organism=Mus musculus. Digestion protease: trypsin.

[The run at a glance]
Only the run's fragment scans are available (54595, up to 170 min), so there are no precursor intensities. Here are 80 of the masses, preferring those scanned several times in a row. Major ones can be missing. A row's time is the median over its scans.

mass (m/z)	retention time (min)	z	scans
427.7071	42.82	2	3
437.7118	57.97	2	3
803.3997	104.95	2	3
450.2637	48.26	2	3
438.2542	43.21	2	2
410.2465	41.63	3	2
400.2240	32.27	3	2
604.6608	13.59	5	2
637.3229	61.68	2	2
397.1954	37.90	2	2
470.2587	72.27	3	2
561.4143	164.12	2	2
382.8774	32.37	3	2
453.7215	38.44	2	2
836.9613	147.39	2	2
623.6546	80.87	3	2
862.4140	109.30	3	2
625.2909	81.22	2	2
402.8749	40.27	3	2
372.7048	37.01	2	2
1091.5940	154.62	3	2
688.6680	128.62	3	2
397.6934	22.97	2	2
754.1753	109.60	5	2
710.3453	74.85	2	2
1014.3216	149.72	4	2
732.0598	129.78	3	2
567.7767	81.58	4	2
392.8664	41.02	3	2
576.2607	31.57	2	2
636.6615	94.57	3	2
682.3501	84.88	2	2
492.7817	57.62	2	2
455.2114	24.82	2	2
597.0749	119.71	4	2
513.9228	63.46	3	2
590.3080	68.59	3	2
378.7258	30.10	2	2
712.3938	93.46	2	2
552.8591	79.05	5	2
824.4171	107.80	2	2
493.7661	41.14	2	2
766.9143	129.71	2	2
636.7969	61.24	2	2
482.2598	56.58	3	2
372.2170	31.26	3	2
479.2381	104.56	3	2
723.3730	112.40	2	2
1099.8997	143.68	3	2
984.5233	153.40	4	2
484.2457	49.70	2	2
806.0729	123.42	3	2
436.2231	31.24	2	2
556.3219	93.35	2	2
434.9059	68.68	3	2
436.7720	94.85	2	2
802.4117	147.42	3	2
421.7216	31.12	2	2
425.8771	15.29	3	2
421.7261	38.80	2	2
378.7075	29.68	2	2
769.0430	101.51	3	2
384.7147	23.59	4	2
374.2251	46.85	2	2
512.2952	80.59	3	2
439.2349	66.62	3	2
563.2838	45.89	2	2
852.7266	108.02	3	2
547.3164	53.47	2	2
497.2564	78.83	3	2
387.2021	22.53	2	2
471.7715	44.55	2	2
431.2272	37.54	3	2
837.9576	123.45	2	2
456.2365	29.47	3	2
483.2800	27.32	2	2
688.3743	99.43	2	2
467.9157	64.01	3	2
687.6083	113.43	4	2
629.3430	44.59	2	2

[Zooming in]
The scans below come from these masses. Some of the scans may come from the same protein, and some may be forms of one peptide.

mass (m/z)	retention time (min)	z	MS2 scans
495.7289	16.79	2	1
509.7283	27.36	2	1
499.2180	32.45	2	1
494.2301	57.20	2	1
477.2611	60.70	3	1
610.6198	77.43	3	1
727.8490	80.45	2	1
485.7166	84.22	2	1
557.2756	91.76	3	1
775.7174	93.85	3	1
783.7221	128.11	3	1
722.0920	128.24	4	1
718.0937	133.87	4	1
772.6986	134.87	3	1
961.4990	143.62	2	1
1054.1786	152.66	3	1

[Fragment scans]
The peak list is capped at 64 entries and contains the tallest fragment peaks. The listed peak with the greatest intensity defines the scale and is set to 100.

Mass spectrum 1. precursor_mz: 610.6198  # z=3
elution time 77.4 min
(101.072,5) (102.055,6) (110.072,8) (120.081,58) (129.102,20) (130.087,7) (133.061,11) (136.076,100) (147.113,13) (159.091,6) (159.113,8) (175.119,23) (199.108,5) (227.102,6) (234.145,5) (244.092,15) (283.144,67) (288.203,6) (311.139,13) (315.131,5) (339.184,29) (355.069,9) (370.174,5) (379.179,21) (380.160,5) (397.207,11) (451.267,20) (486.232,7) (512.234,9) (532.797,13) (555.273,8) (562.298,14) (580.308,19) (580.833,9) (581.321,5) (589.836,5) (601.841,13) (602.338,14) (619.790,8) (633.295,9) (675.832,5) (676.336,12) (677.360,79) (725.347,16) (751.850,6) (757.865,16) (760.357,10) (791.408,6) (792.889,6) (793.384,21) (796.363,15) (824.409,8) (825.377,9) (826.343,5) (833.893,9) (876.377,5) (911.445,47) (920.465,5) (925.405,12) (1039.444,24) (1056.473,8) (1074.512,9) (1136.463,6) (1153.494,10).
Fragment matches: 175.119 -> y1, 288.203 -> y2, 451.267 -> y3, 580.308 -> y4, 677.360 -> y5, 339.184 -> y5^2, 791.408 -> y6, 760.357 -> y12^2, 833.893 -> y13^2, 311.139 -> b2, 796.363 -> b6, 925.405 -> b7, 1039.444 -> b8, 1153.494 -> b9, 562.298 -> y4-H2O, 751.850 -> y12-NH3^2, 825.377 -> y13-NH3^2, 1136.463 -> b9-NH3, 283.144 -> a2, 199.108 -> internal PE-CO, 227.102 -> internal PE, 244.092 -> internal EN, 486.232 -> internal DRVD, 102.055 -> immonium E, 120.081 -> immonium F, 136.076 -> immonium Y
Plausible peptides:
1. YFDRVDENNPEYLR (confidence 99%)
Protein: Alpha-adducin (Add1, Q9QYC0)
Probably co-isolated: FYSVNVDYSK [z=2] - 147.113 -> y1, 234.145 -> y2, 397.207 -> y3, 512.234 -> y4, 725.347 -> y6, 824.409 -> y7, 911.445 -> y8, 1074.512 -> y9

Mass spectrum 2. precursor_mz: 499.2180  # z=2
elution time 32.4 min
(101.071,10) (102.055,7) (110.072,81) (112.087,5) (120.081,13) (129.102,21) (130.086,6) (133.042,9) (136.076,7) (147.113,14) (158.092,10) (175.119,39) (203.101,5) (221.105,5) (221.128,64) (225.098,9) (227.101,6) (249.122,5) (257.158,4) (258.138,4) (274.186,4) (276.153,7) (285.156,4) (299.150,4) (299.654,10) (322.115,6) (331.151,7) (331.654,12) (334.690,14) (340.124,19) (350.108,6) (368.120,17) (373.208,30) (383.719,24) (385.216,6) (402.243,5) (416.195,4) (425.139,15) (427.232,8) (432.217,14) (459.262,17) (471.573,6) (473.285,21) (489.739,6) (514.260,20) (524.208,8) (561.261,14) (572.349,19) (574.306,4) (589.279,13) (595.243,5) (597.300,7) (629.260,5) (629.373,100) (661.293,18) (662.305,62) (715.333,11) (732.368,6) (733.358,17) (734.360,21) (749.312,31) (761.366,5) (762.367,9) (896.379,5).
Fragment matches: 147.113 -> y1, 276.153 -> y2, 373.208 -> y3, 589.279 -> y5, 749.312 -> y6, 896.379 -> y7, 249.122 -> b2, 129.102 -> y1-H2O, 130.086 -> y1-NH3, 221.128 -> a2, 102.055 -> immonium E, 120.081 -> immonium F, 133.042 -> immonium C(cam)
Plausible peptides:
1. TFC[Carbamidomethyl]SEPEK (confidence 99%)
Protein: Ceruloplasmin (Cp, Q61147)

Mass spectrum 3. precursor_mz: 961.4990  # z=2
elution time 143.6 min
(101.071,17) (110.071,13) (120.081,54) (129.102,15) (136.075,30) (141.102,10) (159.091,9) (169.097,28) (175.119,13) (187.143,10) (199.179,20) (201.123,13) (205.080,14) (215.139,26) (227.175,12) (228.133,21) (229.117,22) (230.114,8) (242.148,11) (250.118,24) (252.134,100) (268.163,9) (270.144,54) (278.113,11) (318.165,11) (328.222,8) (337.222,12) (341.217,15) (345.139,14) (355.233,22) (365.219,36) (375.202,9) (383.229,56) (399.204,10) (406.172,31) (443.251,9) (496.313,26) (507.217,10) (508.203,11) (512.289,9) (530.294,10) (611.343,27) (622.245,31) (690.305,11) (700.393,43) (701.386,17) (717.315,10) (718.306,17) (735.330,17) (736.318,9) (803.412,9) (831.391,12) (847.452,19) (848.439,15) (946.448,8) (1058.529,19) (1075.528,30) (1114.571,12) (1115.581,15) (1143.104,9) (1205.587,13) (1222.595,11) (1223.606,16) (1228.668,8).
Fragment matches: 205.080 -> y2, 318.165 -> y3, 700.393 -> y7, 847.452 -> y8, 278.113 -> b2, 406.172 -> b3, 507.217 -> b4, 622.245 -> b5, 735.330 -> b6, 1075.528 -> b9, 1222.595 -> b10, 717.315 -> b6-H2O, 718.306 -> b6-NH3, 831.391 -> b7-NH3, 1058.529 -> b9-NH3, 1205.587 -> b10-NH3, 250.118 -> a2, 252.134 -> internal PAT-H2O, 270.144 -> internal PAT, 328.222 -> internal TLI, 341.217 -> internal IIN, 345.139 -> internal QTD, 375.202 -> internal NLF, 383.229 -> internal PATL, 443.251 -> internal TDII, 496.313 -> internal PATLI, 508.203 -> internal YQTD, 101.071 -> immonium Q, 120.081 -> immonium F, 136.075 -> immonium Y, 1223.606 -> b10 iso1
Plausible peptides:
1. NYQTDIINLFPATLIDA (confidence 99%)
Protein: Ceruloplasmin (Cp, Q61147)

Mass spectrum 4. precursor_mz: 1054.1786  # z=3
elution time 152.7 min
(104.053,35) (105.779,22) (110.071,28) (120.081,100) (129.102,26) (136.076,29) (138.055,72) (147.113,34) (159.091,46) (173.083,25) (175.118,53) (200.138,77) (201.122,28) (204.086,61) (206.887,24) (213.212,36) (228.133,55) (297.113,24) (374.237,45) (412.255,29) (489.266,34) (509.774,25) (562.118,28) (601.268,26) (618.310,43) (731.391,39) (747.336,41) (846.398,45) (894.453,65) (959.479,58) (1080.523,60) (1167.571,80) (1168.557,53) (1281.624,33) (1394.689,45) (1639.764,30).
Fragment matches: 147.113 -> y1, 374.237 -> y3, 489.266 -> y4, 618.310 -> y5, 731.391 -> y6, 894.453 -> y7, 1080.523 -> y8, 1167.571 -> y9, 1394.689 -> y11, 228.133 -> b2, 747.336 -> b6, 846.398 -> b7, 959.479 -> b8, 129.102 -> y1-H2O, 200.138 -> a2, 201.122 -> internal LS, 104.053 -> immonium M, 120.081 -> immonium F, 136.076 -> immonium Y, 159.091 -> immonium W
Plausible peptides:
1. NIDQEFVLMFSVVDENLSWYLEDNIK (confidence 99%)
Protein: Ceruloplasmin (Cp, Q61147)

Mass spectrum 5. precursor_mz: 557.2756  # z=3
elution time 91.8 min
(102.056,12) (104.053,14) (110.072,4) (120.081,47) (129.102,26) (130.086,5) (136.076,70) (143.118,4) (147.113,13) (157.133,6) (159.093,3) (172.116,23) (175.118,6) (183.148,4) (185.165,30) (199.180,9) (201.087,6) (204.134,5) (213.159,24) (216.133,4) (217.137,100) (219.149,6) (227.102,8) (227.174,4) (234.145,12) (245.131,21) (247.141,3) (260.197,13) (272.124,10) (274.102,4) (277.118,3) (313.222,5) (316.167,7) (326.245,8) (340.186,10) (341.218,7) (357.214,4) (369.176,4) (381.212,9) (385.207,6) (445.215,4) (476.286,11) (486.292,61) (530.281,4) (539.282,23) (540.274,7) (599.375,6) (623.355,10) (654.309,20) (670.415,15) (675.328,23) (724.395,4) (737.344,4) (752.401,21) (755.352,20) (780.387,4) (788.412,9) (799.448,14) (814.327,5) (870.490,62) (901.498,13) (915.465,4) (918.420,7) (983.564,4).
Fragment matches: 147.113 -> y1, 234.145 -> y2, 381.212 -> y3, 539.282 -> y5, 654.309 -> y6, 755.352 -> y7, 918.420 -> y8, 313.222 -> b3, 476.286 -> b4, 623.355 -> b5, 752.401 -> b6, 915.465 -> b7, 129.102 -> y1-H2O, 130.086 -> y1-NH3, 216.133 -> y2-H2O, 737.344 -> y7-H2O, 369.176 -> y7-H2O^2, 274.102 -> internal TDG, 102.056 -> immonium E, 120.081 -> immonium F, 136.076 -> immonium Y
Plausible peptides:
1. KALYFEYTDGTFSK (confidence 99%)
Protein: Ceruloplasmin (Cp, Q61147)
Probably co-isolated: MIAEAIPELK [z=2] - 245.131 -> b2, 260.197 -> y2, 316.167 -> b3, 486.292 -> y4, 599.375 -> y5, 670.415 -> y6, 870.490 -> y8

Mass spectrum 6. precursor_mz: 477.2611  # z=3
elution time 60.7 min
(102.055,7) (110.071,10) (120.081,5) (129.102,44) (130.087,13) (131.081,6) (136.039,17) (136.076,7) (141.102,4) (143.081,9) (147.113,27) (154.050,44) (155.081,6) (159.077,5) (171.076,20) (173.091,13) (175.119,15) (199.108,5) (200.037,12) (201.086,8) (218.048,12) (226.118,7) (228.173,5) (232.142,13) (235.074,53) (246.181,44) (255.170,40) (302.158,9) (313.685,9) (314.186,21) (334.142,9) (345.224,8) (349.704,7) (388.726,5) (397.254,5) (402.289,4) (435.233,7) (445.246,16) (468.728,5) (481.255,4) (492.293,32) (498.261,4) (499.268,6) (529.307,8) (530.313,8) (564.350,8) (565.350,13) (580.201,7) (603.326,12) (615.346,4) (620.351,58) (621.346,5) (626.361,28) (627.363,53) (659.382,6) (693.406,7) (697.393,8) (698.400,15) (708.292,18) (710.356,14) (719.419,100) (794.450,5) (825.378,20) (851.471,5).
Fragment matches: 147.113 -> y1, 397.254 -> y3, 659.382 -> y5, 615.346 -> y10^2, 201.086 -> b2, 129.102 -> y1-H2O, 130.087 -> y1-NH3, 173.091 -> a2, 102.055 -> immonium E, 110.071 -> immonium H, 136.076 -> immonium Y
Plausible peptides:
1. AEVEDKVYVHLK (confidence 90%)
Protein: Ceruloplasmin (Cp, Q61147)
Probably co-isolated: SM[Oxidation]VQFIGR [z=2] - 175.119 -> y1, 232.142 -> y2, 235.074 -> b2, 334.142 -> b3, 345.224 -> y3, 492.293 -> y4, 620.351 -> y5, 719.419 -> y6

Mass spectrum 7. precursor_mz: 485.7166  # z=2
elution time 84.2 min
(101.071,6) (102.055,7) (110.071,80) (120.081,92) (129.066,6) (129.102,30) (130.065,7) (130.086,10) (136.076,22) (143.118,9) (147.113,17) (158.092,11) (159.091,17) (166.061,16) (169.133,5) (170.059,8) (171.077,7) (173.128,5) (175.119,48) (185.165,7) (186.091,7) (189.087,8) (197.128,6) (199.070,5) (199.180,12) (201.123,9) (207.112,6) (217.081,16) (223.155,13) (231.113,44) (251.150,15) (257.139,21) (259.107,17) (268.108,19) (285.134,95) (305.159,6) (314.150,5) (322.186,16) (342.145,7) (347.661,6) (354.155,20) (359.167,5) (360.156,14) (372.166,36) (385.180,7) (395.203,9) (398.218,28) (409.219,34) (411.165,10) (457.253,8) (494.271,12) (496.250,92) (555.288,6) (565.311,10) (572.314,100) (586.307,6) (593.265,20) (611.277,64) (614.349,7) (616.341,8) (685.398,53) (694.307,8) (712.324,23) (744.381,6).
Fragment matches: 175.119 -> y1, 322.186 -> y2, 409.219 -> y3, 496.250 -> y4, 611.277 -> y5, 712.324 -> y6, 259.107 -> b2, 360.156 -> b3, 158.092 -> y1-NH3, 305.159 -> y2-NH3, 593.265 -> y5-H2O, 347.661 -> y6-H2O^2, 342.145 -> b3-H2O, 231.113 -> a2, 101.071 -> immonium Q, 120.081 -> immonium F
Plausible peptides:
1. [Gln->pyro-Glu]-QFTDSSFR (confidence 99%)
Protein: Ceruloplasmin (Cp, Q61147)

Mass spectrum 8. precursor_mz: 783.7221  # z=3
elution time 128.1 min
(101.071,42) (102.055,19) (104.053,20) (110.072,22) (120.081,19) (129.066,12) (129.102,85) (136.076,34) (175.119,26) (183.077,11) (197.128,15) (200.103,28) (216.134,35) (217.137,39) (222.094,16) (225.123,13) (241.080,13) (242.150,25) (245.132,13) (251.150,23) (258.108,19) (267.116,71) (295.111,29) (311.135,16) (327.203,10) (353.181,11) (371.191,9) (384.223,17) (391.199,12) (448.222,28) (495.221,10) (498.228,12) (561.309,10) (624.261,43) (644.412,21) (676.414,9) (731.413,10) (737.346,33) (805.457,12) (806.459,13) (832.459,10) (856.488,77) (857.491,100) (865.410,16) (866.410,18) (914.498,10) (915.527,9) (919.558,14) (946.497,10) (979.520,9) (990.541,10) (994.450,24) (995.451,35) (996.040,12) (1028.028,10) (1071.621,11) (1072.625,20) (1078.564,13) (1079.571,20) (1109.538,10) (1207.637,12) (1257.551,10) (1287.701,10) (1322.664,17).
Fragment matches: 391.199 -> y3, 448.222 -> y4, 561.309 -> y5, 731.413 -> y7, 832.459 -> y8, 979.520 -> y9, 1207.637 -> y11, 946.497 -> y18^2, 1028.028 -> y19^2, 295.111 -> b2, 1257.551 -> b11, 129.102 -> y1-H2O, 327.203 -> y3-CH4SO, 384.223 -> y4-CH4SO, 915.527 -> y9-CH4SO, 914.498 -> y18-CH4SO^2, 267.116 -> a2, 104.053 -> immonium M, 120.081 -> immonium F, 136.076 -> immonium Y
Plausible peptides:
1. MYYSGVDPTKDIFTGLIGPM[Oxidation]K (confidence 99%)
Protein: Ceruloplasmin (Cp, Q61147)
Probably co-isolated: LHDEEIQELQAQIQEQHVQIDVDVSKPDLTAALR [z=5] - 175.119 -> y1, 251.150 -> b2, 495.221 -> b4, 624.261 -> b5, 644.412 -> y6, 737.346 -> b6, 856.488 -> y8, 865.410 -> b7, 994.450 -> b8, 1071.621 -> y10

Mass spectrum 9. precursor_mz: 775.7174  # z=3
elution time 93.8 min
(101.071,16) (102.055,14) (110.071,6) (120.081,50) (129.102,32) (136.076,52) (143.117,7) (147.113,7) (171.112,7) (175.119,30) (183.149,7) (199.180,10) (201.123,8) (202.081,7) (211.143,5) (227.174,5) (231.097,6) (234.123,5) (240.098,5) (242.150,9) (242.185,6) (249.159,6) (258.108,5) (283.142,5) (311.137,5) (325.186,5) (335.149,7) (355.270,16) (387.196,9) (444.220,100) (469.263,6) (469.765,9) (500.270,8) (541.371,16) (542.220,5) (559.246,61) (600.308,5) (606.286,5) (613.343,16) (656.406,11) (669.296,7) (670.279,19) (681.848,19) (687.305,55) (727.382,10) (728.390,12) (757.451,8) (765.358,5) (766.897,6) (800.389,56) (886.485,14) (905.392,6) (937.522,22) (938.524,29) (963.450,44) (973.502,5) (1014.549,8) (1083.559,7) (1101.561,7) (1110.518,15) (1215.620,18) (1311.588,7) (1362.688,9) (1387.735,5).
Fragment matches: 175.119 -> y1, 387.196 -> y3, 444.220 -> y4, 559.246 -> y5, 687.305 -> y6, 800.389 -> y7, 963.450 -> y8, 1110.518 -> y9, 1311.588 -> y11, 242.185 -> b2, 355.270 -> b3, 541.371 -> b5, 757.451 -> b7, 886.485 -> b8, 1014.549 -> b9, 1215.620 -> b11, 1362.688 -> b12, 681.848 -> b12^2, 542.220 -> y5-NH3, 669.296 -> y6-H2O, 670.279 -> y6-NH3, 335.149 -> y6-H2O^2, 1083.559 -> b10-H2O, 199.180 -> internal LI-CO, 201.123 -> internal IS, 202.081 -> internal SN, 227.174 -> internal LI, 231.097 -> internal TE, 240.098 -> internal EQ-H2O, 242.150 -> internal LQ, 258.108 -> internal EQ, 283.142 -> internal FY-CO, 311.137 -> internal FY, 101.071 -> immonium Q, 102.055 -> immonium E, 120.081 -> immonium F, 136.076 -> immonium Y
Plausible peptides:
1. KLISVDTEQSNFYLQN[Deamidated]GPDR (confidence 99%)
Protein: Ceruloplasmin (Cp, Q61147)

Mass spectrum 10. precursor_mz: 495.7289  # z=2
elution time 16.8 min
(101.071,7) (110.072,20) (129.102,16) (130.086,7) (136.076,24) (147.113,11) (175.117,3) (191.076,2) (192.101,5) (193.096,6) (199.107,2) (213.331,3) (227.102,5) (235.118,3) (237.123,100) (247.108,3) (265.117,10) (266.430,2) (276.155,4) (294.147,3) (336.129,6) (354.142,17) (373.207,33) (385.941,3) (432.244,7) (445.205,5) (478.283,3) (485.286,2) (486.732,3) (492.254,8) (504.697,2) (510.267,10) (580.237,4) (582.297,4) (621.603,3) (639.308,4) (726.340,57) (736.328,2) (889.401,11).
Fragment matches: 147.113 -> y1, 276.155 -> y2, 373.207 -> y3, 510.267 -> y4, 639.308 -> y5, 726.340 -> y6, 889.401 -> y7, 445.205 -> y7^2, 265.117 -> b2, 129.102 -> y1-H2O, 130.086 -> y1-NH3, 492.254 -> y4-H2O, 247.108 -> b2-H2O, 237.123 -> a2, 199.107 -> internal PE-CO, 227.102 -> internal PE, 235.118 -> internal HP, 336.129 -> internal SEH-H2O, 354.142 -> internal SEH, 110.072 -> immonium H, 136.076 -> immonium Y
Plausible peptides:
1. TYSEHPEK (confidence 99%)
Protein: Ceruloplasmin (Cp, Q61147)

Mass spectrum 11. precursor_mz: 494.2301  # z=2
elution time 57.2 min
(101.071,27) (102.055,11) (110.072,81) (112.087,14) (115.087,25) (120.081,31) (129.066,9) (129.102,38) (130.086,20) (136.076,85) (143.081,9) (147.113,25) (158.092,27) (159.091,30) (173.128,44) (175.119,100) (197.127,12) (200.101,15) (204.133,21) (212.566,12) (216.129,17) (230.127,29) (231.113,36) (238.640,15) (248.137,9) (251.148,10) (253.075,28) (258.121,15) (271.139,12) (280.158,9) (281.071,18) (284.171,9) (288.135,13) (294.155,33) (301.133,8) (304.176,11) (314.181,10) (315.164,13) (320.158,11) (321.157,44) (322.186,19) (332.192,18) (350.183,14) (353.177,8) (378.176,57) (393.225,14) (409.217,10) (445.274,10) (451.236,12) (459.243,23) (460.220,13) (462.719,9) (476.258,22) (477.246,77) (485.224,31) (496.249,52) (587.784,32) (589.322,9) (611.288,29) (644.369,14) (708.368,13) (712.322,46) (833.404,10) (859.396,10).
Relative to scan 7, this peptide measures about 17.03 Da heavier. Recurring here: that scan's y1, y2, y3, y4 and y6.
Fragment matches: 175.119 -> y1, 322.186 -> y2, 409.217 -> y3, 496.249 -> y4, 712.322 -> y6, 859.396 -> y7, 158.092 -> y1-NH3, 304.176 -> y2-H2O, 258.121 -> b2-H2O, 101.071 -> a1, 248.137 -> a2, 485.224 -> precursor-H2O^2, 112.087 -> immonium R-NH3, 120.081 -> immonium F
Plausible peptides:
1. QFTDSSFR (confidence 99%)
Protein: Ceruloplasmin (Cp, Q61147)

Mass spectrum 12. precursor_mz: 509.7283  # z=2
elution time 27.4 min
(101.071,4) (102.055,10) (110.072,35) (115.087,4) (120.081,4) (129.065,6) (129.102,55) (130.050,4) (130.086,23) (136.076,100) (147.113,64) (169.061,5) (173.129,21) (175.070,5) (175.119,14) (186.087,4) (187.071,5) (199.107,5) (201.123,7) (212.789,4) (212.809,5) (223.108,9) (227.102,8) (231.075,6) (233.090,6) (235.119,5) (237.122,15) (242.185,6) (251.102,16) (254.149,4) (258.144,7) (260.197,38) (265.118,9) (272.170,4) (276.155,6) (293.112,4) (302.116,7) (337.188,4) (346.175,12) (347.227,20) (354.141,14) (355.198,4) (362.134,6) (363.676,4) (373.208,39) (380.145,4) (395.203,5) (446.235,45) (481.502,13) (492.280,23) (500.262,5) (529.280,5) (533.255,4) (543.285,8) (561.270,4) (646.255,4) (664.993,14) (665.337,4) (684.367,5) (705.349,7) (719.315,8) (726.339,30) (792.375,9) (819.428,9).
Against scan 10, this peptide measures about 28.00 Da heavier. Recurring here: that scan's y1, y2, y3 and y6. Shifted by that mass: that scan's b2 to 293.112.
Fragment matches: 147.113 -> y1, 276.155 -> y2, 373.208 -> y3, 726.339 -> y6, 363.676 -> y6^2, 130.050 -> b1, 293.112 -> b2, 380.145 -> b3, 646.255 -> b5, 129.102 -> y1-H2O, 130.086 -> y1-NH3, 258.144 -> y2-H2O, 355.198 -> y3-H2O, 362.134 -> b3-H2O, 102.055 -> a1, 265.118 -> a2, 199.107 -> internal PE-CO, 223.108 -> internal YS-CO, 227.102 -> internal PE, 233.090 -> internal YS-H2O, 235.119 -> internal HP, 251.102 -> internal YS, 354.141 -> internal SEH, 110.072 -> immonium H, 136.076 -> immonium Y
Plausible peptides:
1. [Formyl]-TYSEHPEK (confidence 85%)
Protein: Ceruloplasmin (Cp, Q61147)

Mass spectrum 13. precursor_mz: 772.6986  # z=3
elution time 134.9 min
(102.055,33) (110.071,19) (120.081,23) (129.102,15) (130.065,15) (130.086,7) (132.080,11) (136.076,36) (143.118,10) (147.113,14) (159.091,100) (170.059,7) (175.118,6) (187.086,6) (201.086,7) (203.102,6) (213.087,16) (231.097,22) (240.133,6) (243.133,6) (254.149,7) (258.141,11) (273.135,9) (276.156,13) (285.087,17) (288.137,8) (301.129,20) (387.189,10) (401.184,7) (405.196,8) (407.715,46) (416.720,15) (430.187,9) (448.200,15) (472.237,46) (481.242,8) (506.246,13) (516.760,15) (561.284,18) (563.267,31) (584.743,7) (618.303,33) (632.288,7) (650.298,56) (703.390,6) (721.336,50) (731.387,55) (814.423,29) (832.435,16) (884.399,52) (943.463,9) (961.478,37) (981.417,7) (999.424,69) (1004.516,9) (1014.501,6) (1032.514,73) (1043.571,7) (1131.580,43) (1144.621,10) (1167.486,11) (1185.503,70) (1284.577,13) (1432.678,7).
Fragment matches: 147.113 -> y1, 276.156 -> y2, 405.196 -> y3, 203.102 -> y3^2, 506.246 -> y4, 563.267 -> y5, 650.298 -> y6, 721.336 -> y7, 884.399 -> y8, 999.424 -> y9, 1185.503 -> y10, 1284.577 -> y11, 301.129 -> b2, 448.200 -> b3, 561.284 -> b4, 618.303 -> b5, 731.387 -> b6, 832.435 -> b7, 416.720 -> b7^2, 961.478 -> b8, 481.242 -> b8^2, 1032.514 -> b9, 516.760 -> b9^2, 1131.580 -> b10, 1432.678 -> b12, 129.102 -> y1-H2O, 130.086 -> y1-NH3, 387.189 -> y3-H2O, 632.288 -> y6-H2O, 981.417 -> y9-H2O, 1167.486 -> y10-H2O, 584.743 -> y10-NH3^2, 430.187 -> b3-H2O, 814.423 -> b7-H2O, 407.715 -> b7-H2O^2, 943.463 -> b8-H2O, 472.237 -> b8-H2O^2, 1014.501 -> b9-H2O, 273.135 -> a2, 703.390 -> a6, 1004.516 -> a9, 201.086 -> internal EA, 213.087 -> internal TE-H2O, 231.097 -> internal TE, 401.184 -> internal VWD, 102.055 -> immonium E, 110.071 -> immonium H, 120.081 -> immonium F, 136.076 -> immonium Y, 159.091 -> immonium W
Plausible peptides:
1. HYFIGITEAVWDYASGTEEK (confidence 99%)
Protein: Ceruloplasmin (Cp, Q61147)

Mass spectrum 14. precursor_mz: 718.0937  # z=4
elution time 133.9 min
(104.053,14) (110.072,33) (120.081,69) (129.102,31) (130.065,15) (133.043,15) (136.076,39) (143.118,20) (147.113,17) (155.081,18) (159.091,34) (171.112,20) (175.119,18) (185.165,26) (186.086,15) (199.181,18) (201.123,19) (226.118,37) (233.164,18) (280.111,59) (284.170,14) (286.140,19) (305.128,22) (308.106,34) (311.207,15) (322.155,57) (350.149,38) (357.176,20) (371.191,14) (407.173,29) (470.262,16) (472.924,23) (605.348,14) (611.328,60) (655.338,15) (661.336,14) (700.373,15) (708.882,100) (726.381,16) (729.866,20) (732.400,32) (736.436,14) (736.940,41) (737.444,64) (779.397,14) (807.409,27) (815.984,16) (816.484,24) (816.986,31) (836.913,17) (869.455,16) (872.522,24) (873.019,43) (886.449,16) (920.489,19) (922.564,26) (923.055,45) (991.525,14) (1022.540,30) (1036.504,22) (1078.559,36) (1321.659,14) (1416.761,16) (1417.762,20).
Fragment matches: 175.119 -> y1, 732.400 -> y7, 869.455 -> y8, 1321.659 -> y12, 661.336 -> y12^2, 729.866 -> y13^2, 779.397 -> y14^2, 836.913 -> y15^2, 886.449 -> y16^2, 1036.504 -> y19^2, 350.149 -> b2, 322.155 -> a2, 104.053 -> immonium M, 110.072 -> immonium H, 120.081 -> immonium F, 136.076 -> immonium Y, 159.091 -> immonium W
Plausible peptides:
1. WYLFGMGNEVDVHSAFFHGQALTSR (confidence 90%)
Protein: Ceruloplasmin (Cp, Q61147)

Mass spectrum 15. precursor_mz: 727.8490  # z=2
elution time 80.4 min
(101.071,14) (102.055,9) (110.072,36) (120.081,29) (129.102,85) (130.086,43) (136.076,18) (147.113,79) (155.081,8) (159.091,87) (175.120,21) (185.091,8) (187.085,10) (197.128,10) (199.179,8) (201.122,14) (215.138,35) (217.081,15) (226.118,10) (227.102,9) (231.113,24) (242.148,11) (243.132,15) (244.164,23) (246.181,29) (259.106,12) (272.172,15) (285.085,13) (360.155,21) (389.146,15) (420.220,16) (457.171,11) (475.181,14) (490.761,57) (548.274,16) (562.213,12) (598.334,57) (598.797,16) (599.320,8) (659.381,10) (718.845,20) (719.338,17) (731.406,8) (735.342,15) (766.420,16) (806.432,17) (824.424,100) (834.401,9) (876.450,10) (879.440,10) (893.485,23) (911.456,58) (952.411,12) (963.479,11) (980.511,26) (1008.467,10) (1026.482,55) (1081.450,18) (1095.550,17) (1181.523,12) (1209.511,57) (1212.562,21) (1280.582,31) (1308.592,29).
Relative to scan 7, the neutral mass is about 484.26 Da heavier. Recurring here: that scan's b2 and b3. Shifted by that mass: that scan's y1 to 659.381 (y5 here), y3 to 893.485 (y7 here), y4 to 980.511 (y8 here), y5 to 1095.550 (y9 here).
Fragment matches: 147.113 -> y1, 246.181 -> y2, 659.381 -> y5, 893.485 -> y7, 980.511 -> y8, 490.761 -> y8^2, 1095.550 -> y9, 548.274 -> y9^2, 598.797 -> y10^2, 259.106 -> b2, 360.155 -> b3, 475.181 -> b4, 562.213 -> b5, 952.411 -> b8, 1081.450 -> b9, 1209.511 -> b10, 1308.592 -> b11, 129.102 -> y1-H2O, 130.086 -> y1-NH3, 876.450 -> y7-NH3, 963.479 -> y8-NH3, 457.171 -> b4-H2O, 231.113 -> a2, 1181.523 -> a10, 1280.582 -> a11, 718.845 -> precursor-H2O^2, 719.338 -> precursor-NH3^2, 101.071 -> immonium Q, 102.055 -> immonium E, 120.081 -> immonium F
Plausible peptides:
1. [Gln->pyro-Glu]-QFTDSSFREQVK (confidence 99%)
Protein: Ceruloplasmin (Cp, Q61147)

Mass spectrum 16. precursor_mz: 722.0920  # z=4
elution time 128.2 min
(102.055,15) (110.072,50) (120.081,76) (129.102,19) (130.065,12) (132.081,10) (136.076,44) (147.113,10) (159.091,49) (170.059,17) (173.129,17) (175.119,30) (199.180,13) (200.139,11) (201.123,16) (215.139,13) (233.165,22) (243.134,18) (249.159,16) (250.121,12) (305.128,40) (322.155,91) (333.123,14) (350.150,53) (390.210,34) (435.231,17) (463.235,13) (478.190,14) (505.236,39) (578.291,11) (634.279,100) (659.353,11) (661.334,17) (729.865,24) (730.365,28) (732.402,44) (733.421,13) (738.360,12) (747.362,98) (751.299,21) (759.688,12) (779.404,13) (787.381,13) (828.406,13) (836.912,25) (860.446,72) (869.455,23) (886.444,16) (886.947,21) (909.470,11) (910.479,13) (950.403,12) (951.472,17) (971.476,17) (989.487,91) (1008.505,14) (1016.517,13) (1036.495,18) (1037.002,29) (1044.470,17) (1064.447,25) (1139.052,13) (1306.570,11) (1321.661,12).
Compared with scan 14, this peptide measures about 15.99 Da heavier. Shared peaks include scan 14's y8, y12, y12^2, y13^2, y14^2, y15^2, y16^2 and y19^2.
Fragment matches: 175.119 -> y1, 732.402 -> y7, 869.455 -> y8, 435.231 -> y8^2, 1016.517 -> y9, 1321.661 -> y12, 661.334 -> y12^2, 729.865 -> y13^2, 779.404 -> y14^2, 836.912 -> y15^2, 886.444 -> y16^2, 1036.495 -> y19^2, 350.150 -> b2, 463.235 -> b3, 828.406 -> y15-NH3^2, 322.155 -> a2, 102.055 -> immonium E, 110.072 -> immonium H, 120.081 -> immonium F, 136.076 -> immonium Y, 159.091 -> immonium W, 730.365 -> y13^2 iso1, 886.947 -> y16^2 iso1, 1037.002 -> y19^2 iso1
Plausible peptides:
1. WYLFGM[Oxidation]GNEVDVHSAFFHGQALTSR (confidence 99%)
Protein: Ceruloplasmin (Cp, Q61147)
Probably co-isolated: ASDGFC[Carbamidomethyl]IAQNIELIEDSQR [z=3] - 390.210 -> y3, 478.190 -> b5, 505.236 -> y4, 634.279 -> y5, 747.362 -> y6, 860.446 -> y7, 950.403 -> b9, 989.487 -> y8, 1064.447 -> b10, 1306.570 -> b12

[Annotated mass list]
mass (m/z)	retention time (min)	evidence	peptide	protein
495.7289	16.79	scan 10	TYSEHPEK	Cp
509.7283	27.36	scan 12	[Formyl]-TYSEHPEK	Cp
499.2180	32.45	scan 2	TFC[Carbamidomethyl]SEPEK	Cp
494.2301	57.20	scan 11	QFTDSSFR	Cp
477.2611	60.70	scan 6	AEVEDKVYVHLK	Cp
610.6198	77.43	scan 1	YFDRVDENNPEYLR	Add1
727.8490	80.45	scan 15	[Gln->pyro-Glu]-QFTDSSFREQVK	Cp
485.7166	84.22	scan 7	[Gln->pyro-Glu]-QFTDSSFR	Cp
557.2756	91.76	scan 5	KALYFEYTDGTFSK	Cp
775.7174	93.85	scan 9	KLISVDTEQSNFYLQN[Deamidated]GPDR	Cp
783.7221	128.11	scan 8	MYYSGVDPTKDIFTGLIGPM[Oxidation]K	Cp
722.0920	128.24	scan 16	WYLFGM[Oxidation]GNEVDVHSAFFHGQALTSR	Cp
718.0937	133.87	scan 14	WYLFGMGNEVDVHSAFFHGQALTSR	Cp
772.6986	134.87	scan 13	HYFIGITEAVWDYASGTEEK	Cp
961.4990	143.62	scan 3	NYQTDIINLFPATLIDA	Cp
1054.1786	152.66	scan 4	NIDQEFVLMFSVVDENLSWYLEDNIK	Cp

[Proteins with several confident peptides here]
- Scans 2, 3, 4, 5, 6, 7, 8, 9, 10, 11, 12, 13, 14, 15 and 16: 12 peptides of Ceruloplasmin (Cp, Q61147). These scans cover residues 23-62, 69-82, 99-110, 211-244, 282-323, 533-553, 781-792 and 932-939 of its 1061 residues.